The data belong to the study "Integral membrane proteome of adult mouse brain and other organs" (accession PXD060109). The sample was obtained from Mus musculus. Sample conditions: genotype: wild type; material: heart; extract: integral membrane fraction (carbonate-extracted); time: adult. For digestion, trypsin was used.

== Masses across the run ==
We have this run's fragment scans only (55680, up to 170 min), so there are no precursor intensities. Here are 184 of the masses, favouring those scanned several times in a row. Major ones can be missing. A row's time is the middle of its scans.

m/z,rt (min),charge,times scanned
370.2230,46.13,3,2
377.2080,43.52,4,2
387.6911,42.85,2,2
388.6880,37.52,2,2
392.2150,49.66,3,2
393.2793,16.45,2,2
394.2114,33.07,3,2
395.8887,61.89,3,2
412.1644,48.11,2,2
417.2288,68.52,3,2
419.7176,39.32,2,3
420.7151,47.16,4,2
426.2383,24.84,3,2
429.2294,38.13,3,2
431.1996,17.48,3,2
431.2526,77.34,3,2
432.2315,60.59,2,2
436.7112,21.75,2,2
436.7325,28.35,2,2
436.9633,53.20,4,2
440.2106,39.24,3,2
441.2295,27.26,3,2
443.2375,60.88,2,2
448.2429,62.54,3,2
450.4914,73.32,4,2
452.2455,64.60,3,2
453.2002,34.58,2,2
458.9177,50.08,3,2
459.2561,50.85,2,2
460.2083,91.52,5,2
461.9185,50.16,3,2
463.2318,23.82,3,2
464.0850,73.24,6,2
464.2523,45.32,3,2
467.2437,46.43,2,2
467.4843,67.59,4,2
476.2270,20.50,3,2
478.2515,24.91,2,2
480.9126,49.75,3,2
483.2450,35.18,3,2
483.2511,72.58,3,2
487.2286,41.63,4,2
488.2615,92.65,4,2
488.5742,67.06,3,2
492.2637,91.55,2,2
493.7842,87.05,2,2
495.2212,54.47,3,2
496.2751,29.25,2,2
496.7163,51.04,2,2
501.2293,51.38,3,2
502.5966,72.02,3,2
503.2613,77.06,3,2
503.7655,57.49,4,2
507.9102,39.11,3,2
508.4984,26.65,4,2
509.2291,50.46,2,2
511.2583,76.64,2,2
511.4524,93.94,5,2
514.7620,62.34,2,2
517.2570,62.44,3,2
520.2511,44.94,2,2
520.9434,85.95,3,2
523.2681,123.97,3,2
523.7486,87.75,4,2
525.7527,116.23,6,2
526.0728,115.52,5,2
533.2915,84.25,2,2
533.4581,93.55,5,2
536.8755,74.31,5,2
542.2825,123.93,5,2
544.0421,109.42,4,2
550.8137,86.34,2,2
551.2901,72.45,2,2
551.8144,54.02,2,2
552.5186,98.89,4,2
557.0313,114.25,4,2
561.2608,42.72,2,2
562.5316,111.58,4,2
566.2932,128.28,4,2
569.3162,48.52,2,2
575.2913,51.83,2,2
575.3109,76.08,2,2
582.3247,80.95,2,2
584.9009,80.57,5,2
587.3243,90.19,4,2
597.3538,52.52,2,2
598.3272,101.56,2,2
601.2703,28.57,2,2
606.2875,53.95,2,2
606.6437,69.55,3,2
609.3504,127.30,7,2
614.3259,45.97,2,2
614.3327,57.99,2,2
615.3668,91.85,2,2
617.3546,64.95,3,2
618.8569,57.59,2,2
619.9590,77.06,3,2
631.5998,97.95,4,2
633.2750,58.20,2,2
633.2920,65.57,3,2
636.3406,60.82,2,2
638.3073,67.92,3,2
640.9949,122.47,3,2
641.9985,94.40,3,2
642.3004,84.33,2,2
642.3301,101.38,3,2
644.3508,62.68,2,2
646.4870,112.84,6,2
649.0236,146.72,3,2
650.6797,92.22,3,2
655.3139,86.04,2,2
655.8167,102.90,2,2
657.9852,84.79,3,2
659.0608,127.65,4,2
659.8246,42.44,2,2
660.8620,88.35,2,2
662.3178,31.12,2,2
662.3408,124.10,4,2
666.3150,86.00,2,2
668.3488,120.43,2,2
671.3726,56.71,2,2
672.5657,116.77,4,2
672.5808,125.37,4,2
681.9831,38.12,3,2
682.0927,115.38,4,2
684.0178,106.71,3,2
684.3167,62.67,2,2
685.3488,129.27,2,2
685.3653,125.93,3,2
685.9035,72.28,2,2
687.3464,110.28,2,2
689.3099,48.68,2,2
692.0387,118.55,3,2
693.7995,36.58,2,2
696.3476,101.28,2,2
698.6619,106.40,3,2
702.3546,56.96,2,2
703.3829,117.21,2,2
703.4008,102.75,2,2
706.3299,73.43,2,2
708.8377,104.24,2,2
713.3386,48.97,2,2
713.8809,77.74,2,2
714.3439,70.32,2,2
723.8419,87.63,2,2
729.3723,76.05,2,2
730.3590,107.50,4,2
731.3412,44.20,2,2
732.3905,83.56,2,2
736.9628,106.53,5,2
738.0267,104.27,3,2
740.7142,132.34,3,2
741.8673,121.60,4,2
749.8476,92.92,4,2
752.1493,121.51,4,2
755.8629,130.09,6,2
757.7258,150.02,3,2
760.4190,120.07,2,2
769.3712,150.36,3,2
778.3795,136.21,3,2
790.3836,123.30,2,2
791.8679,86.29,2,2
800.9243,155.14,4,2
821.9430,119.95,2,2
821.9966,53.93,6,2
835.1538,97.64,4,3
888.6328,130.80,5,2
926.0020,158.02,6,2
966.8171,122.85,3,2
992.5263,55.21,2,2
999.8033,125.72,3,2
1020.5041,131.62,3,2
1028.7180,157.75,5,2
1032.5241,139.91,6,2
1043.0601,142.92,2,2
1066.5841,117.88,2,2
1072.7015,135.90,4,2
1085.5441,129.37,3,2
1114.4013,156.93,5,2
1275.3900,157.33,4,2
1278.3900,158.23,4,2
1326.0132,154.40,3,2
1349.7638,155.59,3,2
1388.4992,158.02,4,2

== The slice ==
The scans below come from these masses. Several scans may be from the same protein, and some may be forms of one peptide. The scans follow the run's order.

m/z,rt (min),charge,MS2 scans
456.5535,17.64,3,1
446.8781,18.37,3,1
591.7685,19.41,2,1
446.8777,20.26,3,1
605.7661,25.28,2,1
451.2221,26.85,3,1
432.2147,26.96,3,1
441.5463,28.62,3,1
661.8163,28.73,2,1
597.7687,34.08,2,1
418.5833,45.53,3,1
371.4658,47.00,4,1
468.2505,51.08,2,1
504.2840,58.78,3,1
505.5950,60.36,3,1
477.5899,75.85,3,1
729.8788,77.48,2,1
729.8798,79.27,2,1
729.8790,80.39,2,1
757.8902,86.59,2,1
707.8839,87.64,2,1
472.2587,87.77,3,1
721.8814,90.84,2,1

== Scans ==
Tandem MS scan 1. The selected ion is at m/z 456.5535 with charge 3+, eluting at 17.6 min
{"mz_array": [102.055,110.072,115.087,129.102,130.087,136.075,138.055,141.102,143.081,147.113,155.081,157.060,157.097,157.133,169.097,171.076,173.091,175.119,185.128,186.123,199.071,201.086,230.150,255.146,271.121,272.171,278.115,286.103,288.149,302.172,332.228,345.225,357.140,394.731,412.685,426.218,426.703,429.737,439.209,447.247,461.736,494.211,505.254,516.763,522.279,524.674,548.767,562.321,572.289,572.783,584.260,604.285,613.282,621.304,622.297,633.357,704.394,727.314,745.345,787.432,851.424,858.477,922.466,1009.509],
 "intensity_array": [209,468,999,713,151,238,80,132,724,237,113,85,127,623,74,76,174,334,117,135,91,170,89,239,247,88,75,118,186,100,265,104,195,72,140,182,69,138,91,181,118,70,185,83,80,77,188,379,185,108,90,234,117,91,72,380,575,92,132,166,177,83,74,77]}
Peptide: AAESSAM(ox)AATEK(cam)K [high]
Fragment matches: 147.113 -> y1 +K | 332.228 -> y2 +K(cam) | 562.321 -> y4 +TE | 633.357 -> y5 +A | 704.394 -> y6 +A | 851.424 -> y7 +M(ox) | 426.218 -> y7^2+ | 922.466 -> y8 +A | 461.736 -> y8^2+ | 505.254 -> y9^2+ +S | 548.767 -> y10^2+ +S | 143.081 -> b2 +AA | 129.102 -> y1-H2O | 130.087 -> y1-NH3 | 787.432 -> y7-CH4SO | 429.737 -> y8-CH4SO^2+ | 604.285 -> y11-H2O^2+ | 115.087 -> a2 | 155.081 -> int(AT-H2O) | 173.091 -> int(AT) | 201.086 -> int(AE) | 102.055 -> immonium E

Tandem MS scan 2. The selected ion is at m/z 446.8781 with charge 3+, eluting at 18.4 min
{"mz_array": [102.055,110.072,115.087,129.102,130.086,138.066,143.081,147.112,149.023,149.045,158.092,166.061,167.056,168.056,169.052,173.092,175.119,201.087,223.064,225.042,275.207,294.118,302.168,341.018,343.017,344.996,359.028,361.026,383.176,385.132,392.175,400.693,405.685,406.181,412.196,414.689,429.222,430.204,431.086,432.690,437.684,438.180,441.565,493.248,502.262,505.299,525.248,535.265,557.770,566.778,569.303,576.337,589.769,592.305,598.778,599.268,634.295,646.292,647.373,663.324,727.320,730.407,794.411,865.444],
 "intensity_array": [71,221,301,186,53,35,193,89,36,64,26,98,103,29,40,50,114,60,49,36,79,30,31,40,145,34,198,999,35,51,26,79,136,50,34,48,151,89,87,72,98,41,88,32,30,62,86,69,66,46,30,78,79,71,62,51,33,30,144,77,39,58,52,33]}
Peptide: AAES(fo)SAM(ox)AATEKK [low]; else AAESS(fo)AM(ox)AATEKK [low]
Same sequence; the site is what is uncertain.
Fragment matches (best match): 147.112 -> y1 +K | 275.207 -> y2 +K | 505.299 -> y4 +TE | 576.337 -> y5 +A | 647.373 -> y6 +A | 794.411 -> y7 +M(ox) | 865.444 -> y8 +A | 598.778 -> y11^2+ +ES(fo)S | 634.295 -> y12^2+ +A | 143.081 -> b2 +AA | 129.102 -> y1-H2O | 130.086 -> y1-NH3 | 730.407 -> y7-CH4SO | 525.248 -> y10-H2O^2+ | 566.778 -> y11-CH4SO^2+ | 589.769 -> y11-H2O^2+ | 115.087 -> a2 | 102.055 -> immonium E

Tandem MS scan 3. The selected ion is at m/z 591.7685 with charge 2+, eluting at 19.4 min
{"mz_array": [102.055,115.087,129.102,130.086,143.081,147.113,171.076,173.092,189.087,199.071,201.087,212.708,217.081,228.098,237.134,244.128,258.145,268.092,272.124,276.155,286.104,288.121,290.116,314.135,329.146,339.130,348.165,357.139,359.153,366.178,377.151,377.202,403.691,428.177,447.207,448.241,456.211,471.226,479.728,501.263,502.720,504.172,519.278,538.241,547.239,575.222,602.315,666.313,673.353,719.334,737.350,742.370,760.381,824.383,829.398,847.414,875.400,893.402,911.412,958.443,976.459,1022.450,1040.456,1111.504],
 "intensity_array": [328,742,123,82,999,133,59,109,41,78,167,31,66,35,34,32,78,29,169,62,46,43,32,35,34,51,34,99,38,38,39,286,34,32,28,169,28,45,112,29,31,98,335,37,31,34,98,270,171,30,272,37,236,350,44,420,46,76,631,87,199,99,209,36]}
Against scan 1, the neutral mass is about 185.12 Da lighter. Recurring here: scan 1's b2 and y1. Moved by the same mass: that scan's y4 to 377.202 (y3 here), y5 to 448.241 (y4 here), y6 to 519.278 (y5 here), y7 to 666.313 (y6 here), y8 to 737.350 (y7 here).
Peptide: AAESSAM(ox)AATEK [very high]
Fragment matches: 147.113 -> y1 +K | 276.155 -> y2 +E | 377.202 -> y3 +T | 448.241 -> y4 +A | 519.278 -> y5 +A | 666.313 -> y6 +M(ox) | 737.350 -> y7 +A | 824.383 -> y8 +S | 911.412 -> y9 +S | 456.211 -> y9^2+ | 1040.456 -> y10 +E | 1111.504 -> y11 +A | 143.081 -> b2 +AA | 272.124 -> b3 +E | 359.153 -> b4 +S | 129.102 -> y1-H2O | 130.086 -> y1-NH3 | 258.145 -> y2-H2O | 501.263 -> y5-H2O | 602.315 -> y6-CH4SO | 673.353 -> y7-CH4SO | 719.334 -> y7-H2O | 760.381 -> y8-CH4SO | 403.691 -> y8-H2O^2+ | 847.414 -> y9-CH4SO | 893.402 -> y9-H2O | 447.207 -> y9-H2O^2+ | 976.459 -> y10-CH4SO | 1022.450 -> y10-H2O | 547.239 -> y11-H2O^2+ | 428.177 -> b5-H2O | 115.087 -> a2 | 244.128 -> a3 | 173.092 -> int(AT) | 189.087 -> int(ES-CO) | 199.071 -> int(ES-H2O) | 201.087 -> int(AE) | 217.081 -> int(ES) | 288.121 -> int(AES) | 290.116 -> int(AM(ox)A) | 377.151 -> int(SAM(ox)A) | 102.055 -> immonium E

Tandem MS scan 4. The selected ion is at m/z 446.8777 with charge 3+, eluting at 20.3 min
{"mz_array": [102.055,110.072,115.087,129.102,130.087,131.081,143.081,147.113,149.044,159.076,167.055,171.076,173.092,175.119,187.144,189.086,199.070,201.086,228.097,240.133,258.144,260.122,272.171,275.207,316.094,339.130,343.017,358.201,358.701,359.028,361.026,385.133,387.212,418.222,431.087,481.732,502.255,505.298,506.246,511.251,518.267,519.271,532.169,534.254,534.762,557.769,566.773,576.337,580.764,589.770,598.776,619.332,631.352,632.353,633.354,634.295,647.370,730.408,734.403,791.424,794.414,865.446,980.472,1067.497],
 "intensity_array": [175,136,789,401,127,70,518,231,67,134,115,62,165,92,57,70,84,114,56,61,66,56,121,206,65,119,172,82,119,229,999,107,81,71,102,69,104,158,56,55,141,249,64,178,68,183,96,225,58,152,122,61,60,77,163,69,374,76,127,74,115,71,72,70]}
Relative to scan 1, the neutral mass is about 29.03 Da lighter. Shared peaks include that scan's b2 and y1. Moved by the same mass, divided by the ion's charge: that scan's y10^2+ to 534.254.
Peptide: AAESS(fo)AM(ox)AATEKK [moderate]; else AAES(fo)SAM(ox)AATEKK [very low]
Same sequence; the site is what is uncertain.
Fragment matches (best match): 147.113 -> y1 +K | 275.207 -> y2 +K | 505.298 -> y4 +TE | 576.337 -> y5 +A | 647.370 -> y6 +A | 794.414 -> y7 +M(ox) | 865.446 -> y8 +A | 980.472 -> y9 +S(fo) | 1067.497 -> y10 +S | 534.254 -> y10^2+ | 598.776 -> y11^2+ +E | 634.295 -> y12^2+ +A | 143.081 -> b2 +AA | 129.102 -> y1-H2O | 130.087 -> y1-NH3 | 730.408 -> y7-CH4SO | 481.732 -> y9-H2O^2+ | 502.255 -> y10-CH4SO^2+ | 566.773 -> y11-CH4SO^2+ | 589.770 -> y11-H2O^2+ | 115.087 -> a2 | 102.055 -> immonium E

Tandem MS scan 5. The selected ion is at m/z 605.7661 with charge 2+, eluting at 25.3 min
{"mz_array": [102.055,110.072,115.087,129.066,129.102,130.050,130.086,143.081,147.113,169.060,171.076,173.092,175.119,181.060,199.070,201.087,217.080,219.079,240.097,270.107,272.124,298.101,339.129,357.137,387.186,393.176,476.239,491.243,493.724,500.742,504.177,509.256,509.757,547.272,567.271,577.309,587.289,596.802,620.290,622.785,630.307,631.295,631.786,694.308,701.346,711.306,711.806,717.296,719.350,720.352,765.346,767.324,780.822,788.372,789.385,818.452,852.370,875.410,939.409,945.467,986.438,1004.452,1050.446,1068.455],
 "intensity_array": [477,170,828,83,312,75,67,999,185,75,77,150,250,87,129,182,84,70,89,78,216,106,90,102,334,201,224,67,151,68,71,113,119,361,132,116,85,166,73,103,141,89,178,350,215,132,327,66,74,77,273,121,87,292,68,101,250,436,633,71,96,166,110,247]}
Against scan 3, the neutral mass is about 28.00 Da heavier. The peaks in common include that scan's b2, b3 and y1. Moved by the same mass: scan 3's y4 to 476.239, y5 to 547.272, y6 to 694.308, y7 to 765.346, y8 to 852.370.
Peptide: AAESSAM(ox)AAT(fo)EK [high]
Fragment matches: 147.113 -> y1 +K | 476.239 -> y4 +AT(fo)E | 547.272 -> y5 +A | 694.308 -> y6 +M(ox) | 765.346 -> y7 +A | 852.370 -> y8 +S | 939.409 -> y9 +S | 1068.455 -> y10 +E | 143.081 -> b2 +AA | 272.124 -> b3 +E | 129.102 -> y1-H2O | 130.086 -> y1-NH3 | 387.186 -> y3-H2O | 630.307 -> y6-CH4SO | 701.346 -> y7-CH4SO | 875.410 -> y9-CH4SO | 1004.452 -> y10-CH4SO | 1050.446 -> y10-H2O | 115.087 -> a2 | 173.092 -> int(AE-CO) | 199.070 -> int(ES-H2O) | 201.087 -> int(AE) | 217.080 -> int(ES) | 219.079 -> int(AM(ox)) | 102.055 -> immonium E

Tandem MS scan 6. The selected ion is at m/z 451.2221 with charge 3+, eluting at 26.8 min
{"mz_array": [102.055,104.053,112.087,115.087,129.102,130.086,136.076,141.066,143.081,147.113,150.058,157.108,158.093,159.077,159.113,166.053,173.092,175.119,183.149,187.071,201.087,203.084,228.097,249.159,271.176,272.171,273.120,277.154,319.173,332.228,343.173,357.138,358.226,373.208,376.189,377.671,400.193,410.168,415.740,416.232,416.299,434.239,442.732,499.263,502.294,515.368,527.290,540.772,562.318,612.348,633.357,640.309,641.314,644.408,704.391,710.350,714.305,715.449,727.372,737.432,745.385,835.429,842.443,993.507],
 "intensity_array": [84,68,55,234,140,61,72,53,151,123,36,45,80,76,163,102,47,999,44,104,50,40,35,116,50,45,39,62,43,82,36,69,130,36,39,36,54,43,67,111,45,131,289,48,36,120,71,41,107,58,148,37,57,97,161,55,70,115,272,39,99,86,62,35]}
Compared with scan 1, this peptide measures about 15.99 Da lighter. Recurring here: scan 1's b2, y1, y2, y4, y5 and y6. Moved by the same mass, divided by the ion's charge: that scan's y7 to 835.429, y10^2+ to 540.772.
Peptide: AAESSAMAATEK(cam)K [high]
Fragment matches: 147.113 -> y1 +K | 332.228 -> y2 +K(cam) | 562.318 -> y4 +TE | 633.357 -> y5 +A | 704.391 -> y6 +A | 835.429 -> y7 +M | 993.507 -> y9 +SA | 540.772 -> y10^2+ +S | 143.081 -> b2 +AA | 129.102 -> y1-H2O | 130.086 -> y1-NH3 | 115.087 -> a2 | 102.055 -> immonium E | 104.053 -> immonium M

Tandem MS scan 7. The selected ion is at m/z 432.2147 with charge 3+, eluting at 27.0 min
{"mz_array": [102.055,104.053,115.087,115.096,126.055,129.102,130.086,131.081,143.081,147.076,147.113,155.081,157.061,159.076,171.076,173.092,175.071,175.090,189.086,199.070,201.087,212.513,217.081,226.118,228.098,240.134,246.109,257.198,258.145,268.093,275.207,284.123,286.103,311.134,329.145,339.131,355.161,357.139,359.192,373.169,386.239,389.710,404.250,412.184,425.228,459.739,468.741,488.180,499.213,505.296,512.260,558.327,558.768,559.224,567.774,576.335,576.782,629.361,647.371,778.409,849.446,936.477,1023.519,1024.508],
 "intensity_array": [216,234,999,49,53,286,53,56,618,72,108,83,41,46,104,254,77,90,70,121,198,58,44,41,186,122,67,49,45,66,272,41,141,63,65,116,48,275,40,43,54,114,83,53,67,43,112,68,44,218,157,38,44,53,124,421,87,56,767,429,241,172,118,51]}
Against scan 6, this peptide measures about 57.02 Da lighter. Recurring here: that scan's b2 and y1. Moved by the same mass: scan 6's y2 to 275.207, y4 to 505.296, y5 to 576.335, y6 to 647.371, y7 to 778.409.
Peptide: AAESSAMAATEKK [very high]
Fragment matches: 147.113 -> y1 +K | 275.207 -> y2 +K | 404.250 -> y3 +E | 505.296 -> y4 +T | 576.335 -> y5 +A | 647.371 -> y6 +A | 778.409 -> y7 +M | 389.710 -> y7^2+ | 849.446 -> y8 +A | 425.228 -> y8^2+ | 936.477 -> y9 +S | 468.741 -> y9^2+ | 1023.519 -> y10 +S | 512.260 -> y10^2+ | 576.782 -> y11^2+ +E | 143.081 -> b2 +AA | 129.102 -> y1-H2O | 130.086 -> y1-NH3 | 257.198 -> y2-H2O | 386.239 -> y3-H2O | 558.327 -> y5-H2O | 629.361 -> y6-H2O | 459.739 -> y9-H2O^2+ | 567.774 -> y11-H2O^2+ | 499.213 -> b6-H2O | 115.087 -> a2 | 131.081 -> int(SA-CO) | 147.076 -> int(SS-CO) | 155.081 -> int(AT-H2O) | 157.061 -> int(SS-H2O) | 159.076 -> int(SA) | 173.092 -> int(AT) | 175.071 -> int(SS) | 189.086 -> int(ES-CO) | 199.070 -> int(ES-H2O) | 201.087 -> int(AE) | 217.081 -> int(ES) | 228.098 -> int(SSA-H2O) | 240.134 -> int(EK-H2O) | 246.109 -> int(SSA) | 258.145 -> int(EK) | 359.192 -> int(TEK) | 373.169 -> int(AATE) | 102.055 -> immonium E | 104.053 -> immonium M

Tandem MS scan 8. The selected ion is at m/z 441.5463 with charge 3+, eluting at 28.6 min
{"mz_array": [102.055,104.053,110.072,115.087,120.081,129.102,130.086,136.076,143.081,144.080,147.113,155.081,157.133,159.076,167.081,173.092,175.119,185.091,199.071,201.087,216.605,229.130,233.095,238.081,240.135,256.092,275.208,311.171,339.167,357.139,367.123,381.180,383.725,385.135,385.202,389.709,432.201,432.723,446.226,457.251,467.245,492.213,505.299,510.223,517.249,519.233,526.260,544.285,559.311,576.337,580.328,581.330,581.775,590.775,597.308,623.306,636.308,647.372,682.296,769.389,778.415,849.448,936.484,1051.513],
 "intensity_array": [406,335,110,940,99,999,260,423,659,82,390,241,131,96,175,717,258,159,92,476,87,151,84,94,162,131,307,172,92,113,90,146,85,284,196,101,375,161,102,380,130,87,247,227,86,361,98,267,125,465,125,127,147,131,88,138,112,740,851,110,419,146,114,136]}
Relative to scan 7, the neutral mass is about 27.99 Da heavier. The peaks in common include that scan's y2, y4, y5, y6, y7, y7^2+, y8 and y9. Shifted by that mass, divided by the ion's charge: scan 7's y10 to 1051.513, y10^2+ to 526.260, y11^2+ to 590.775.
Peptide: AAES(fo)SAMAATEKK [moderate]; else AAESS(fo)AMAATEKK [very low]
Same sequence; the site is what is uncertain.
Fragment matches (best match): 147.113 -> y1 +K | 275.208 -> y2 +K | 505.299 -> y4 +TE | 576.337 -> y5 +A | 647.372 -> y6 +A | 778.415 -> y7 +M | 389.709 -> y7^2+ | 849.448 -> y8 +A | 936.484 -> y9 +S | 1051.513 -> y10 +S(fo) | 526.260 -> y10^2+ | 590.775 -> y11^2+ +E | 143.081 -> b2 +AA | 129.102 -> y1-H2O | 130.086 -> y1-NH3 | 559.311 -> y5-NH3 | 517.249 -> y10-H2O^2+ | 581.775 -> y11-H2O^2+ | 115.087 -> a2 | 102.055 -> immonium E | 104.053 -> immonium M

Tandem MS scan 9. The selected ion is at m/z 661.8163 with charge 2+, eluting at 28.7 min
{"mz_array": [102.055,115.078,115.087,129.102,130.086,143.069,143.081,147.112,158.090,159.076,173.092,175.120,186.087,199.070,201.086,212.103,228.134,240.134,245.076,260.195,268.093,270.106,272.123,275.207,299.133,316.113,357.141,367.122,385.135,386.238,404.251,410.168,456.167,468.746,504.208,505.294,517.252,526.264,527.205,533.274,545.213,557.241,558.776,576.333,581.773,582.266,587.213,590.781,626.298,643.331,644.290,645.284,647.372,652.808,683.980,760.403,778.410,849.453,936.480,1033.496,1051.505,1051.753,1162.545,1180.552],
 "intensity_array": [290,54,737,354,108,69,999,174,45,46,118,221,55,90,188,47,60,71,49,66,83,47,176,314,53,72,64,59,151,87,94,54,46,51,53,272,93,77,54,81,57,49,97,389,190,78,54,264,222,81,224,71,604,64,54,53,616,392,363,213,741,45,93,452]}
Against scan 7, the neutral mass is about 28.00 Da heavier. Shared peaks include scan 7's y3, y4, y5, y6, y7, y8, y9 and y9^2+. Shifted by that mass, divided by the ion's charge: that scan's y10 to 1051.505, y10^2+ to 526.264, y11^2+ to 590.781.
Peptide: AAES(fo)SAMAATEKK [high]
Fragment matches: 147.112 -> y1 +K | 275.207 -> y2 +K | 404.251 -> y3 +E | 505.294 -> y4 +T | 576.333 -> y5 +A | 647.372 -> y6 +A | 778.410 -> y7 +M | 849.453 -> y8 +A | 936.480 -> y9 +S | 468.746 -> y9^2+ | 1051.505 -> y10 +S(fo) | 526.264 -> y10^2+ | 1180.552 -> y11 +E | 590.781 -> y11^2+ | 626.298 -> y12^2+ +A | 143.081 -> b2 +AA | 272.123 -> b3 +E | 545.213 -> b6 +S(fo)SA | 129.102 -> y1-H2O | 130.086 -> y1-NH3 | 386.238 -> y3-H2O | 760.403 -> y7-H2O | 1033.496 -> y10-H2O | 517.252 -> y10-H2O^2+ | 1162.545 -> y11-H2O | 581.773 -> y11-H2O^2+ | 582.266 -> y11-NH3^2+ | 456.167 -> b5-H2O | 527.205 -> b6-H2O | 115.087 -> a2 | 652.808 -> precursor-H2O^2+ | 159.076 -> int(SA) | 173.092 -> int(AT) | 201.086 -> int(AE) | 245.076 -> int(ES(fo)) | 316.113 -> int(AES(fo)) | 102.055 -> immonium E

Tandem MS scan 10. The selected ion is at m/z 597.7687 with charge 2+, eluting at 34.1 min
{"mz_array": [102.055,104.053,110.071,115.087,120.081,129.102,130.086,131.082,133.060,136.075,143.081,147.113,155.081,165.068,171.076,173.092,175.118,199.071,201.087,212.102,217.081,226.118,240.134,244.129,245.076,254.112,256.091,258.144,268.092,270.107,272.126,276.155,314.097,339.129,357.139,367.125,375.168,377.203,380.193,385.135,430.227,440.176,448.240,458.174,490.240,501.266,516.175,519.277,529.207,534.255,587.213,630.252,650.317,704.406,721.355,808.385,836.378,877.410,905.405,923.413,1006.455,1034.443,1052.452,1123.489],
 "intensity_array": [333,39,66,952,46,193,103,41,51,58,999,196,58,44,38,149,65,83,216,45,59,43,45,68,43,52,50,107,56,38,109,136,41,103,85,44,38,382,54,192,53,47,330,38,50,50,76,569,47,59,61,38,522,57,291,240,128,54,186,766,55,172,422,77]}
Compared with scan 5, the neutral mass is about 15.99 Da lighter. The peaks in common include scan 5's b2, b3 and y1. Moved by the same mass: scan 5's y9 to 923.413, y10 to 1052.452.
Peptide: AAES(fo)SAMAATEK [low]; else AAESS(fo)AMAATEK [very low]
Same sequence; the site is what is uncertain.
Fragment matches (best match): 147.113 -> y1 +K | 276.155 -> y2 +E | 377.203 -> y3 +T | 448.240 -> y4 +A | 519.277 -> y5 +A | 650.317 -> y6 +M | 721.355 -> y7 +A | 808.385 -> y8 +S | 923.413 -> y9 +S(fo) | 1052.452 -> y10 +E | 1123.489 -> y11 +A | 143.081 -> b2 +AA | 272.126 -> b3 +E | 129.102 -> y1-H2O | 130.086 -> y1-NH3 | 258.144 -> y2-H2O | 430.227 -> y4-H2O | 501.266 -> y5-H2O | 905.405 -> y9-H2O | 1034.443 -> y10-H2O | 254.112 -> b3-H2O | 115.087 -> a2 | 244.129 -> a3 | 155.081 -> int(AT-H2O) | 173.092 -> int(AT) | 201.087 -> int(AE) | 217.081 -> int(ES(fo)-CO) | 245.076 -> int(ES(fo)) | 375.168 -> int(MAAT) | 102.055 -> immonium E | 104.053 -> immonium M

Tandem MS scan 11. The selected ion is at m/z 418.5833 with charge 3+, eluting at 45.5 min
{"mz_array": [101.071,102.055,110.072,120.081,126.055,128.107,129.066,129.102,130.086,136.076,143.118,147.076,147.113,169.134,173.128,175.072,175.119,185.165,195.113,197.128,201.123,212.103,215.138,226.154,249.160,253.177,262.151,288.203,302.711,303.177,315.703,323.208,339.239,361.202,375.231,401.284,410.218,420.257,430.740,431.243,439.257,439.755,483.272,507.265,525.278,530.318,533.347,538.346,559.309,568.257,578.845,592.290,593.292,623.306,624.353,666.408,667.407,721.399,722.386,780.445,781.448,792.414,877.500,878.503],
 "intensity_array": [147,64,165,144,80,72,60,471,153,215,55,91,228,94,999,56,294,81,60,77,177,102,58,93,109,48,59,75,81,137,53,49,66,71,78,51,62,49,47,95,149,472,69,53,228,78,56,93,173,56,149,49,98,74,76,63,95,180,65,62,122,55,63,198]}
Peptide: PPPKLPVGPSHK [very high]
Fragment matches: 147.113 -> y1 +K | 525.278 -> y5 | 624.353 -> y6 +V | 721.399 -> y7 +P | 361.202 -> y7^2+ | 530.318 -> y10^2+ +PKL | 578.845 -> y11^2+ +P | 195.113 -> b2 +PP | 420.257 -> b4 +PK | 533.347 -> b5 +L | 315.703 -> b6^2+ +P | 129.102 -> y1-H2O | 130.086 -> y1-NH3 | 507.265 -> y5-H2O | 323.208 -> int(PPK) | 339.239 -> int(PKL) | 110.072 -> immonium H

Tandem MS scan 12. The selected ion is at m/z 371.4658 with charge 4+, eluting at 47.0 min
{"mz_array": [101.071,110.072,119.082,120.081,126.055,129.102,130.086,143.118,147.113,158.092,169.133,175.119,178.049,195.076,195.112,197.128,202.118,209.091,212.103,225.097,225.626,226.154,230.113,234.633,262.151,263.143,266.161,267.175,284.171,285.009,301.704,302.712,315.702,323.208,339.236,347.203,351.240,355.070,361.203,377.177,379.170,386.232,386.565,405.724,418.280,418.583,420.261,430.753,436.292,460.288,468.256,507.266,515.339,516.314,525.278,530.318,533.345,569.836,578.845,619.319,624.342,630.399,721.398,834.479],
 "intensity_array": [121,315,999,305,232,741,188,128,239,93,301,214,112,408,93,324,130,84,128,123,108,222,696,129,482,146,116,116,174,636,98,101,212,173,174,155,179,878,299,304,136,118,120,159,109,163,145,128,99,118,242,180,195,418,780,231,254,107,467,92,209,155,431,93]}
Compared with scan 11, this peptide measures about 229.11 Da heavier. The peaks in common include that scan's y1, y5, y6, y7, y7^2+, y10^2+ and y11^2+.
Peptide: TQPPPKLPVGPSHK [very high]
Fragment matches: 147.113 -> y1 +K | 284.171 -> y2 +H | 468.256 -> y4 +PS | 234.633 -> y4^2+ | 525.278 -> y5 +G | 263.143 -> y5^2+ | 624.342 -> y6 +V | 721.398 -> y7 +P | 361.203 -> y7^2+ | 834.479 -> y8 +L | 530.318 -> y10^2+ +PK | 578.845 -> y11^2+ +P | 386.232 -> y11^3+ | 418.583 -> y12^3+ +P | 230.113 -> b2 +TQ | 129.102 -> y1-H2O | 130.086 -> y1-NH3 | 266.161 -> y2-H2O | 225.626 -> y4-H2O^2+ | 507.266 -> y5-H2O | 569.836 -> y11-H2O^2+ | 212.103 -> b2-H2O | 202.118 -> a2 | 323.208 -> int(PPK) | 339.236 -> int(PKL) | 379.170 -> int(GPSH) | 420.261 -> int(PPPK) | 436.292 -> int(PPKL) | 533.345 -> int(PPPKL) | 630.399 -> int(PPPKLP) | 101.071 -> immonium Q | 110.072 -> immonium H | 386.565 -> y11^3+ isotope

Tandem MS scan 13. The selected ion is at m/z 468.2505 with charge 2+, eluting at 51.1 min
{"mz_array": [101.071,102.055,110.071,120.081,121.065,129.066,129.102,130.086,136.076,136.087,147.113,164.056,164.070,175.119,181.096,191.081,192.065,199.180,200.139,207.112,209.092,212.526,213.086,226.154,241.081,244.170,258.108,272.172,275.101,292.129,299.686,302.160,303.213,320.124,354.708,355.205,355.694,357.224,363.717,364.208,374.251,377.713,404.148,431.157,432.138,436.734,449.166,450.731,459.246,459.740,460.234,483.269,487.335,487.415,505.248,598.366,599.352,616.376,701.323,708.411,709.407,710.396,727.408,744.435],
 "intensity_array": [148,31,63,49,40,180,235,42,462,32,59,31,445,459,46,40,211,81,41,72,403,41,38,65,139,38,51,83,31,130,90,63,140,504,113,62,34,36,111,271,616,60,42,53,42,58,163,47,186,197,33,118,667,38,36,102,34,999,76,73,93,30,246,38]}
Peptide: (fo)-YQEIAKR [high]
Fragment matches: 175.119 -> y1 +R | 303.213 -> y2 +K | 374.251 -> y3 +A | 487.335 -> y4 +I | 244.170 -> y4^2+ | 616.376 -> y5 +E | 744.435 -> y6 +Q | 192.065 -> b1 +(fo)-Y | 320.124 -> b2 +Q | 449.166 -> b3 +E | 357.224 -> y3-NH3 | 598.366 -> y5-H2O | 599.352 -> y5-NH3 | 299.686 -> y5-H2O^2+ | 727.408 -> y6-NH3 | 363.717 -> y6-H2O^2+ | 364.208 -> y6-NH3^2+ | 431.157 -> b3-H2O | 432.138 -> b3-NH3 | 164.070 -> a1 | 292.129 -> a2 | 459.246 -> precursor-H2O^2+ | 459.740 -> precursor-NH3^2+ | 200.139 -> int(AK) | 258.108 -> int(QE) | 101.071 -> immonium Q | 102.055 -> immonium E | 136.076 -> immonium Y

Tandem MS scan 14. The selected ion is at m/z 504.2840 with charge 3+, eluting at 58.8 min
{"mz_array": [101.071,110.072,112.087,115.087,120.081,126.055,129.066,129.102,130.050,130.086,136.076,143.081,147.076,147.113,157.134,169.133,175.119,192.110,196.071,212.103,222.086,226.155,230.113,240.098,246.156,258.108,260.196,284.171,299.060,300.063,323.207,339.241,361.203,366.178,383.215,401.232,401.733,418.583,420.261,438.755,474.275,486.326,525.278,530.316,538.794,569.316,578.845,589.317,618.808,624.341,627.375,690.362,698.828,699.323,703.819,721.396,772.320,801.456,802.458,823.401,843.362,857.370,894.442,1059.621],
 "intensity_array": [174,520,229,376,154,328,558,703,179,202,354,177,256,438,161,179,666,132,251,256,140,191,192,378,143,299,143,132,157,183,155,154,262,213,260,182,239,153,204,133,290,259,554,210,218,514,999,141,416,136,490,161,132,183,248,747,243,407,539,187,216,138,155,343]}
Compared with scan 12, this peptide measures about 28.00 Da heavier. Shared peaks include that scan's y2, y5, y6, y7, y7^2+, y10^2+, y11^2+ and y12^3+. Moved by the same mass: that scan's b2 to 258.108.
Peptide: (fo)-TQPPPKLPVGPSHK [moderate]; else T(fo)QPPPKLPVGPSHK [very low]
Same sequence; the site is what is uncertain.
Fragment matches (best match): 147.113 -> y1 +K | 284.171 -> y2 +H | 525.278 -> y5 +GPS | 624.341 -> y6 +V | 721.396 -> y7 +P | 361.203 -> y7^2+ | 1059.621 -> y10 +PKL | 530.316 -> y10^2+ | 578.845 -> y11^2+ +P | 627.375 -> y12^2+ +P | 418.583 -> y12^3+ | 130.050 -> b1 +(fo)-T | 258.108 -> b2 +Q | 129.102 -> y1-H2O | 130.086 -> y1-NH3 | 240.098 -> b2-H2O | 230.113 -> a2 | 323.207 -> int(PPK) | 339.241 -> int(PKL) | 420.261 -> int(PPPK) | 101.071 -> immonium Q | 110.072 -> immonium H

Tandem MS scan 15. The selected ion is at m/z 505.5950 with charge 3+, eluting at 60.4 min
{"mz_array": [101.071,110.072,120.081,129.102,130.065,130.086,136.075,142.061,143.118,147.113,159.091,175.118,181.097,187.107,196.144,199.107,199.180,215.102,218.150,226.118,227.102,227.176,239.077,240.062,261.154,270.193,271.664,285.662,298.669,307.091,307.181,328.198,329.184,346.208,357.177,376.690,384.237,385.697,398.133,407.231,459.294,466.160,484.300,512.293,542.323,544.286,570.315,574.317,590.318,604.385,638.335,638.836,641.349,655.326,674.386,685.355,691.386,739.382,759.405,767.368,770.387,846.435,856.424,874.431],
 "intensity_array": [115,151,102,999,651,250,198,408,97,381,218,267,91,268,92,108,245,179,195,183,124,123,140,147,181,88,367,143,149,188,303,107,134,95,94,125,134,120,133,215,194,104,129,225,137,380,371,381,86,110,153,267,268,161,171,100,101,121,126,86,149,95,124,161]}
Peptide: LRNWAS(fo)GQDLQAK [high]
Fragment matches: 147.113 -> y1 +K | 218.150 -> y2 +A | 346.208 -> y3 +Q | 459.294 -> y4 +L | 574.317 -> y5 +D | 759.405 -> y7 +GQ | 874.431 -> y8 +S(fo) | 270.193 -> b2 +LR | 384.237 -> b3 +N | 570.315 -> b4 +W | 285.662 -> b4^2+ | 641.349 -> b5 +A | 129.102 -> y1-H2O | 130.086 -> y1-NH3 | 328.198 -> y3-H2O | 329.184 -> y3-NH3 | 685.355 -> y6-NH3 | 856.424 -> y8-H2O | 542.323 -> a4 | 357.177 -> int(QDL) | 101.071 -> immonium Q | 159.091 -> immonium W

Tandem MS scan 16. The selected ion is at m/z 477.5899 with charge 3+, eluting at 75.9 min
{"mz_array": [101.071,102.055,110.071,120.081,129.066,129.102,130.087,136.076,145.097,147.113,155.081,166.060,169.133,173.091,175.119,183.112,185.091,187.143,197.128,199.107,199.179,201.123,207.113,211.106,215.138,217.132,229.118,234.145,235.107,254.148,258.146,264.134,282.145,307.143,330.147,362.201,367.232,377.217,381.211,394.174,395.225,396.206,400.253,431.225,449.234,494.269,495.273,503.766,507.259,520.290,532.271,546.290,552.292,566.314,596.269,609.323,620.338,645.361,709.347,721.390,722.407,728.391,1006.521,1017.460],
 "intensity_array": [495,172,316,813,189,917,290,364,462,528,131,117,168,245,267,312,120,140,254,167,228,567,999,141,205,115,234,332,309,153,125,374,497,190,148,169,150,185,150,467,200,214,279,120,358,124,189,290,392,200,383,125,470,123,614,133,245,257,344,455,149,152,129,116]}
Peptide: EVVPPSIIM(ox)SSQK [very high]
Fragment matches: 147.113 -> y1 +K | 362.201 -> y3 +SQ | 449.234 -> y4 +S | 596.269 -> y5 +M(ox) | 709.347 -> y6 +I | 1006.521 -> y9 +PSI | 503.766 -> y9^2+ | 552.292 -> y10^2+ +P | 229.118 -> b2 +EV | 609.323 -> b6 | 722.407 -> b7 +I | 129.102 -> y1-H2O | 130.087 -> y1-NH3 | 258.146 -> y2-NH3 | 173.091 -> y3-NH3^2+ | 431.225 -> y4-H2O | 532.271 -> y5-CH4SO | 520.290 -> y10-CH4SO^2+ | 211.106 -> b2-H2O | 102.055 -> a1 | 201.123 -> a2 | 264.134 -> int(PPS-H2O) | 282.145 -> int(PPS) | 381.211 -> int(VPPS) | 395.225 -> int(PPSI) | 101.071 -> immonium Q
Looks chimeric with: SFTLISC(cam)K, 2+, precursor 478.25. Ions: 235.107 -> b2 | 307.143 -> y2 | 394.174 -> y3 | 507.259 -> y4 | 620.338 -> y5 | 721.390 -> y6

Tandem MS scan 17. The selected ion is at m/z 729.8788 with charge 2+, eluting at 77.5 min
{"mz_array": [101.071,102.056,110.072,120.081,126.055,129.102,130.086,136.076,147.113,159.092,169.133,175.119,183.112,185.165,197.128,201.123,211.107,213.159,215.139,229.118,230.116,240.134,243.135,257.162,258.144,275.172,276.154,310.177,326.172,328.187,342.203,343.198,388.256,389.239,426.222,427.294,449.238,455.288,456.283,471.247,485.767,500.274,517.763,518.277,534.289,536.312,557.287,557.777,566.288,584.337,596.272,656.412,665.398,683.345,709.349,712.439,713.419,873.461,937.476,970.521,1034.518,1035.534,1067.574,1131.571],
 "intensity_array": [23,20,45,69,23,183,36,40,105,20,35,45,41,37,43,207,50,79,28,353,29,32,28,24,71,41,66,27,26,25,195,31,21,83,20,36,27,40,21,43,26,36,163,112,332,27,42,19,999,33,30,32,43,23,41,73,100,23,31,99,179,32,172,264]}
Against scan 16, this peptide measures about 28.00 Da heavier. Shared peaks include scan 16's b2, y1, y4, y5 and y6. Moved by the same mass, divided by the ion's charge: scan 16's y9 to 1034.518, y9^2+ to 517.763, y10^2+ to 566.288.
Peptide: EVVPPS(fo)IIM(ox)SSQK [high]
Fragment matches: 147.113 -> y1 +K | 275.172 -> y2 +Q | 449.238 -> y4 +SS | 596.272 -> y5 +M(ox) | 709.349 -> y6 +I | 937.476 -> y8 +S(fo)I | 1034.518 -> y9 +P | 517.763 -> y9^2+ | 1131.571 -> y10 +P | 566.288 -> y10^2+ | 229.118 -> b2 +EV | 328.187 -> b3 +V | 129.102 -> y1-H2O | 130.086 -> y1-NH3 | 257.162 -> y2-H2O | 258.144 -> y2-NH3 | 873.461 -> y8-CH4SO | 970.521 -> y9-CH4SO | 485.767 -> y9-CH4SO^2+ | 1067.574 -> y10-CH4SO | 534.289 -> y10-CH4SO^2+ | 557.287 -> y10-H2O^2+ | 557.777 -> y10-NH3^2+ | 211.107 -> b2-H2O | 310.177 -> b3-H2O | 102.056 -> a1 | 201.123 -> a2 | 169.133 -> int(VP-CO) | 197.128 -> int(VP) | 326.172 -> int(PS(fo)I) | 342.203 -> int(S(fo)II) | 536.312 -> int(PPS(fo)II) | 683.345 -> int(PPS(fo)IIM(ox)) | 101.071 -> immonium Q

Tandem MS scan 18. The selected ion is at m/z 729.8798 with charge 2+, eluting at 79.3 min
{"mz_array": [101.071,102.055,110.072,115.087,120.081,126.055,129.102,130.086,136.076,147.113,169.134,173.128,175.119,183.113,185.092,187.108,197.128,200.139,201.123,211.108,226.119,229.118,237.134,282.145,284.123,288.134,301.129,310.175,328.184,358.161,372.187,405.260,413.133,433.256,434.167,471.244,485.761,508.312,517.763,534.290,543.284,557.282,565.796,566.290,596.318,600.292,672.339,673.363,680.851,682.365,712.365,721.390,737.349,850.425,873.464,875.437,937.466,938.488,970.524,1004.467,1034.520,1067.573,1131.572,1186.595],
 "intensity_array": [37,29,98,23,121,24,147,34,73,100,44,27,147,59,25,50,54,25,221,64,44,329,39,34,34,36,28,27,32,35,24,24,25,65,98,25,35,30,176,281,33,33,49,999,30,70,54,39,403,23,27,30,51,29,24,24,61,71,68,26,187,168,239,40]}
Same precursor as scan 17, but 2 min later. A modification may sit on another residue here, which would move the fragments between the two sites. Recurring here: scan 17's b2, b3, y1, y8, y9, y9^2+, y10 and y10^2+.
Peptide: EVVPPSIIM(ox)SS(fo)QK [low]; else EVVPPSIIM(ox)S(fo)SQK [very low]
Same sequence; the site is what is uncertain.
Fragment matches (best match): 147.113 -> y1 +K | 737.349 -> y6 | 937.466 -> y8 +SI | 1034.520 -> y9 +P | 517.763 -> y9^2+ | 1131.572 -> y10 +P | 566.290 -> y10^2+ | 229.118 -> b2 +EV | 328.184 -> b3 +V | 129.102 -> y1-H2O | 130.086 -> y1-NH3 | 372.187 -> y3-H2O | 873.464 -> y8-CH4SO | 970.524 -> y9-CH4SO | 485.761 -> y9-CH4SO^2+ | 1067.573 -> y10-CH4SO | 534.290 -> y10-CH4SO^2+ | 557.282 -> y10-H2O^2+ | 211.108 -> b2-H2O | 310.175 -> b3-H2O | 102.055 -> a1 | 201.123 -> a2 | 169.134 -> int(VP-CO) | 185.092 -> int(PS) | 197.128 -> int(VP) | 282.145 -> int(PPS) | 508.312 -> int(PPSII) | 101.071 -> immonium Q

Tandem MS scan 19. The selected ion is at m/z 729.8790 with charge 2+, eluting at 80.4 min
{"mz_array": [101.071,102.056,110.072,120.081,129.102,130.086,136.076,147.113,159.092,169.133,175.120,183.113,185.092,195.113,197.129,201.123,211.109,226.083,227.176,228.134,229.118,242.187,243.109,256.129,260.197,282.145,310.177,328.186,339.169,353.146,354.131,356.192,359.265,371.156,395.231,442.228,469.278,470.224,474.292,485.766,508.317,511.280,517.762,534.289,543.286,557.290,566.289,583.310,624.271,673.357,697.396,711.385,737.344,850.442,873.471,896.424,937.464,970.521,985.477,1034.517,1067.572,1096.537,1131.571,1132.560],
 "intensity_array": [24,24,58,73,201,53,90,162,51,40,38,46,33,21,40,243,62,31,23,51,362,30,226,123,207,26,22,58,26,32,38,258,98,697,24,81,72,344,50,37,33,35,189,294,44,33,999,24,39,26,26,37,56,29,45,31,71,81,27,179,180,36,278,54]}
Peptide: EVVPPSIIM(ox)S(fo)SQK [low]; else EVVPPSIIM(ox)SS(fo)QK [low]
Same sequence; the site is what is uncertain.
Fragment matches (best match): 147.113 -> y1 +K | 624.271 -> y5 | 737.344 -> y6 +I | 937.464 -> y8 +SI | 1034.517 -> y9 +P | 517.762 -> y9^2+ | 1131.571 -> y10 +P | 566.289 -> y10^2+ | 229.118 -> b2 +EV | 328.186 -> b3 +V | 129.102 -> y1-H2O | 130.086 -> y1-NH3 | 873.471 -> y8-CH4SO | 970.521 -> y9-CH4SO | 485.766 -> y9-CH4SO^2+ | 1067.572 -> y10-CH4SO | 534.289 -> y10-CH4SO^2+ | 211.109 -> b2-H2O | 310.177 -> b3-H2O | 102.056 -> a1 | 201.123 -> a2 | 169.133 -> int(VP-CO) | 185.092 -> int(PS) | 195.113 -> int(PP) | 197.129 -> int(VP) | 227.176 -> int(II) | 282.145 -> int(PPS) | 395.231 -> int(PPSI) | 508.317 -> int(PPSII) | 101.071 -> immonium Q

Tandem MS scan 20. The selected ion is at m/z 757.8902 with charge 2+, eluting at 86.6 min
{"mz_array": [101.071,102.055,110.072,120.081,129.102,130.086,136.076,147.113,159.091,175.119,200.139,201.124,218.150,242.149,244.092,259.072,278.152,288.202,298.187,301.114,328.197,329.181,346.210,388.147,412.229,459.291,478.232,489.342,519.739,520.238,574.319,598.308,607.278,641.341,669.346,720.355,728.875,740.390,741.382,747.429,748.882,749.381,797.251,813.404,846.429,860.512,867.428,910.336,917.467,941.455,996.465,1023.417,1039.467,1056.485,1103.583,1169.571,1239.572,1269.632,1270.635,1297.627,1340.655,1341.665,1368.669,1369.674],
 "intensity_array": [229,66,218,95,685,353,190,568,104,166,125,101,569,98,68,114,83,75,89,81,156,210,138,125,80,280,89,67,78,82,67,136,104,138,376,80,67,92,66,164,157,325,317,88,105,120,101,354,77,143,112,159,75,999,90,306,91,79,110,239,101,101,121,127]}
Same neutral mass as scan 15, in a different charge state, but 26 min later. A modification may sit on another residue here, which would move the fragments between the two sites. Shared peaks include scan 15's y1, y2, y3, y4 and y5.
Peptide: (fo)-LRNWASGQDLQAK [moderate]
Fragment matches: 147.113 -> y1 +K | 218.150 -> y2 +A | 346.210 -> y3 +Q | 459.291 -> y4 +L | 574.319 -> y5 +D | 846.429 -> y8 +SGQ | 917.467 -> y9 +A | 298.187 -> b2 +(fo)-LR | 412.229 -> b3 +N | 598.308 -> b4 +W | 669.346 -> b5 +A | 813.404 -> b7 +SG | 941.455 -> b8 +Q | 1056.485 -> b9 +D | 1169.571 -> b10 +L | 1297.627 -> b11 +Q | 1368.669 -> b12 +A | 129.102 -> y1-H2O | 130.086 -> y1-NH3 | 200.139 -> y2-H2O | 201.124 -> y2-NH3 | 328.197 -> y3-H2O | 329.181 -> y3-NH3 | 741.382 -> y7-H2O | 1039.467 -> b9-NH3 | 519.739 -> b9-H2O^2+ | 520.238 -> b9-NH3^2+ | 1269.632 -> a11 | 748.882 -> precursor-H2O^2+ | 749.381 -> precursor-NH3^2+ | 242.149 -> int(LQ) | 244.092 -> int(QD) | 301.114 -> int(GQD) | 388.147 -> int(SGQD) | 101.071 -> immonium Q | 159.091 -> immonium W | 1270.635 -> a11 isotope | 1369.674 -> b12 isotope

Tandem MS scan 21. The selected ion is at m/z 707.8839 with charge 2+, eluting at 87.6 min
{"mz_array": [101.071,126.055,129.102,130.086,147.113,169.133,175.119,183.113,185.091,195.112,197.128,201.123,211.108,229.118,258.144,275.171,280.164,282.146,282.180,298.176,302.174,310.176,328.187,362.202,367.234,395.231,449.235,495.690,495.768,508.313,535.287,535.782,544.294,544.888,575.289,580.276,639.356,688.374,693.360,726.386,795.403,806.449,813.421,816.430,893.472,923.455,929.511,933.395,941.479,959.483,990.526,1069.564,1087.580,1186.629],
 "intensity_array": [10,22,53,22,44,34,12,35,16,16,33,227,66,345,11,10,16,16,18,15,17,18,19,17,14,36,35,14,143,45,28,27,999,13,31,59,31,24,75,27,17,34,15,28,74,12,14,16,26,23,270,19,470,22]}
Compared with scan 16, the neutral mass is about 15.99 Da lighter. The peaks in common include scan 16's b2, y1, y3 and y4. Shifted by that mass, divided by the ion's charge: that scan's y5 to 580.276, y6 to 693.360, y9 to 990.526, y9^2+ to 495.768, y10^2+ to 544.294.
Peptide: EVVPPSIIMSSQK [very high]
Fragment matches: 147.113 -> y1 +K | 275.171 -> y2 +Q | 362.202 -> y3 +S | 449.235 -> y4 +S | 580.276 -> y5 +M | 693.360 -> y6 +I | 806.449 -> y7 +I | 893.472 -> y8 +S | 990.526 -> y9 +P | 495.768 -> y9^2+ | 1087.580 -> y10 +P | 544.294 -> y10^2+ | 229.118 -> b2 +EV | 328.187 -> b3 +V | 129.102 -> y1-H2O | 130.086 -> y1-NH3 | 258.144 -> y2-NH3 | 1069.564 -> y10-H2O | 535.287 -> y10-H2O^2+ | 535.782 -> y10-NH3^2+ | 211.108 -> b2-H2O | 310.176 -> b3-H2O | 201.123 -> a2 | 169.133 -> int(VP-CO) | 185.091 -> int(PS) | 195.112 -> int(PP) | 197.128 -> int(VP) | 280.164 -> int(PSI-H2O) | 282.146 -> int(PPS) | 298.176 -> int(PSI) | 395.231 -> int(PPSI) | 508.313 -> int(PPSII) | 639.356 -> int(PPSIIM) | 101.071 -> immonium Q
Looks chimeric with: KM(ox)EGDLNEMEIQLSQANR, 3+, precursor 708.00. Ions: 175.119 -> y1 | 575.289 -> y5 | 688.374 -> y6 | 816.430 -> y7 | 929.511 -> y8 | 933.395 -> b8

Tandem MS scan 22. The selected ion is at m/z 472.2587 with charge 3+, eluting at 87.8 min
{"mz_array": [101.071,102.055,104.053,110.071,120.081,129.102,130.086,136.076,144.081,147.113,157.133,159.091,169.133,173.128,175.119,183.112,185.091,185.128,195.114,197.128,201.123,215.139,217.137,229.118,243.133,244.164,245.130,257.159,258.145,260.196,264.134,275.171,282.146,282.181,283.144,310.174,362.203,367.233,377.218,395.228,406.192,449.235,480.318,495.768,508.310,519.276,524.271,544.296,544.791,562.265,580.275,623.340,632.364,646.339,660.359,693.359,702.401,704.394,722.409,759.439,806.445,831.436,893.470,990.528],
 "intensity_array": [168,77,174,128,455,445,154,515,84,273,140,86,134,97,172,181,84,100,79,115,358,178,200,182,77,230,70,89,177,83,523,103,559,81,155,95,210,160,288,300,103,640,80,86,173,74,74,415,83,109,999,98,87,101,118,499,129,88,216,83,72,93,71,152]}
The same neutral mass as scan 21, at another charge and at about the same time. Shared peaks include scan 21's y4, y5, y6, y7, y8, y9, y9^2+ and y10^2+.
Peptide: EVVPPSIIMSSQK [very high]
Fragment matches: 147.113 -> y1 +K | 275.171 -> y2 +Q | 362.203 -> y3 +S | 449.235 -> y4 +S | 580.275 -> y5 +M | 693.359 -> y6 +I | 806.445 -> y7 +I | 893.470 -> y8 +S | 990.528 -> y9 +P | 495.768 -> y9^2+ | 544.296 -> y10^2+ +P | 229.118 -> b2 +EV | 722.409 -> b7 | 129.102 -> y1-H2O | 130.086 -> y1-NH3 | 257.159 -> y2-H2O | 258.145 -> y2-NH3 | 562.265 -> y5-H2O | 310.174 -> b3-H2O | 704.394 -> b7-H2O | 102.055 -> a1 | 201.123 -> a2 | 169.133 -> int(VP-CO) | 185.091 -> int(PS) | 195.114 -> int(PP) | 197.128 -> int(VP) | 217.137 -> int(IM-CO) | 245.130 -> int(IM) | 264.134 -> int(PPS-H2O) | 282.146 -> int(PPS) | 395.228 -> int(PPSI) | 508.310 -> int(PPSII) | 101.071 -> immonium Q | 104.053 -> immonium M

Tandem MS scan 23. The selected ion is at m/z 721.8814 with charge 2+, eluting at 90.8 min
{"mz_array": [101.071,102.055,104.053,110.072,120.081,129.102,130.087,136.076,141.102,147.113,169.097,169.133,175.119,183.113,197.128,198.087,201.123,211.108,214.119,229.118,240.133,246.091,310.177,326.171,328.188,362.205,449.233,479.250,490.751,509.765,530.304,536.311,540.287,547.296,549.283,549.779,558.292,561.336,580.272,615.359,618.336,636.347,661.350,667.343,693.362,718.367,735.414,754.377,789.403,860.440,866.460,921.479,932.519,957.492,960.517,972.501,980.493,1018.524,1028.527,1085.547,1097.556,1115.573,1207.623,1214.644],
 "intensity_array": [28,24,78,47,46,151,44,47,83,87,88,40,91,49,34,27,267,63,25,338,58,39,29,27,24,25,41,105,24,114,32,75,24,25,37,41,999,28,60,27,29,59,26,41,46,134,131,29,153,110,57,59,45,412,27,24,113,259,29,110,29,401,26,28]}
Compared with scan 17, the neutral mass is about 15.99 Da lighter. The peaks in common include scan 17's b2, b3, y1 and y4. Shifted by that mass, divided by the ion's charge: that scan's y5 to 580.272, y6 to 693.362, y8 to 921.479, y9 to 1018.524, y9^2+ to 509.765.
Peptide: EVVPPS(fo)IIMSSQK [high]
Fragment matches: 147.113 -> y1 +K | 362.205 -> y3 +SQ | 449.233 -> y4 +S | 580.272 -> y5 +M | 693.362 -> y6 +I | 921.479 -> y8 +S(fo)I | 1018.524 -> y9 +P | 509.765 -> y9^2+ | 1115.573 -> y10 +P | 558.292 -> y10^2+ | 1214.644 -> y11 +V | 229.118 -> b2 +EV | 328.188 -> b3 +V | 129.102 -> y1-H2O | 130.087 -> y1-NH3 | 1097.556 -> y10-H2O | 549.283 -> y10-H2O^2+ | 549.779 -> y10-NH3^2+ | 211.108 -> b2-H2O | 310.177 -> b3-H2O | 102.055 -> a1 | 201.123 -> a2 | 169.133 -> int(VP-CO) | 197.128 -> int(VP) | 326.171 -> int(PS(fo)I) | 536.311 -> int(PPS(fo)II) | 101.071 -> immonium Q | 104.053 -> immonium M

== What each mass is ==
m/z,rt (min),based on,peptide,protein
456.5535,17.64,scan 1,AAESSAM(ox)AATEK(cam)K,Ndufa7
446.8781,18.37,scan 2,AAES(fo)SAM(ox)AATEKK (site uncertain),Ndufa7
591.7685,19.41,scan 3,AAESSAM(ox)AATEK,Ndufa7
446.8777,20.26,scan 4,AAESS(fo)AM(ox)AATEKK (site uncertain),Ndufa7
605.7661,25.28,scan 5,AAESSAM(ox)AAT(fo)EK,Ndufa7
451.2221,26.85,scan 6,AAESSAMAATEK(cam)K,Ndufa7
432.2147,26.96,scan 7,AAESSAMAATEKK,Ndufa7
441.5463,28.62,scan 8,AAES(fo)SAMAATEKK (site uncertain),Ndufa7
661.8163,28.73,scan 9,AAES(fo)SAMAATEKK,Ndufa7
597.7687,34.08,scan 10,AAES(fo)SAMAATEK (site uncertain),Ndufa7
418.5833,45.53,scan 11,PPPKLPVGPSHK,Ndufa7
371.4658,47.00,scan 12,TQPPPKLPVGPSHK,Ndufa7
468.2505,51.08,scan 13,(fo)-YQEIAKR,Ndufa7
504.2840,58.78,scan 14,(fo)-TQPPPKLPVGPSHK (site uncertain),Ndufa7
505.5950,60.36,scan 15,LRNWAS(fo)GQDLQAK,Ndufa7
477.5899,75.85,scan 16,EVVPPSIIM(ox)SSQK,Ndufa7
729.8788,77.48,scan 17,EVVPPS(fo)IIM(ox)SSQK,Ndufa7
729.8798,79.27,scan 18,EVVPPSIIM(ox)SS(fo)QK (site uncertain),Ndufa7
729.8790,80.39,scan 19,EVVPPSIIM(ox)S(fo)SQK (site uncertain),Ndufa7
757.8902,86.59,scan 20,(fo)-LRNWASGQDLQAK (uncertain),"Ndufa7, if the peptide is right"
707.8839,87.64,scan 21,EVVPPSIIMSSQK,Ndufa7
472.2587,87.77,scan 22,EVVPPSIIMSSQK,Ndufa7
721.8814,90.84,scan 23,EVVPPS(fo)IIMSSQK,Ndufa7

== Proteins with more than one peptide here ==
- Scans 1, 2, 3, 4, 5, 6, 7, 8, 9, 10, 11, 12, 13, 14, 15, 16, 17, 18, 19, 21, 22 and 23: 7 peptides of NADH dehydrogenase [ubiquinone] 1 alpha subcomplex subunit 7 (Ndufa7, Q9Z1P6). These scans cover residues 11-23, 28-48, 62-74 and 81-93 of its 113 residues. Scan 20 may belong here too.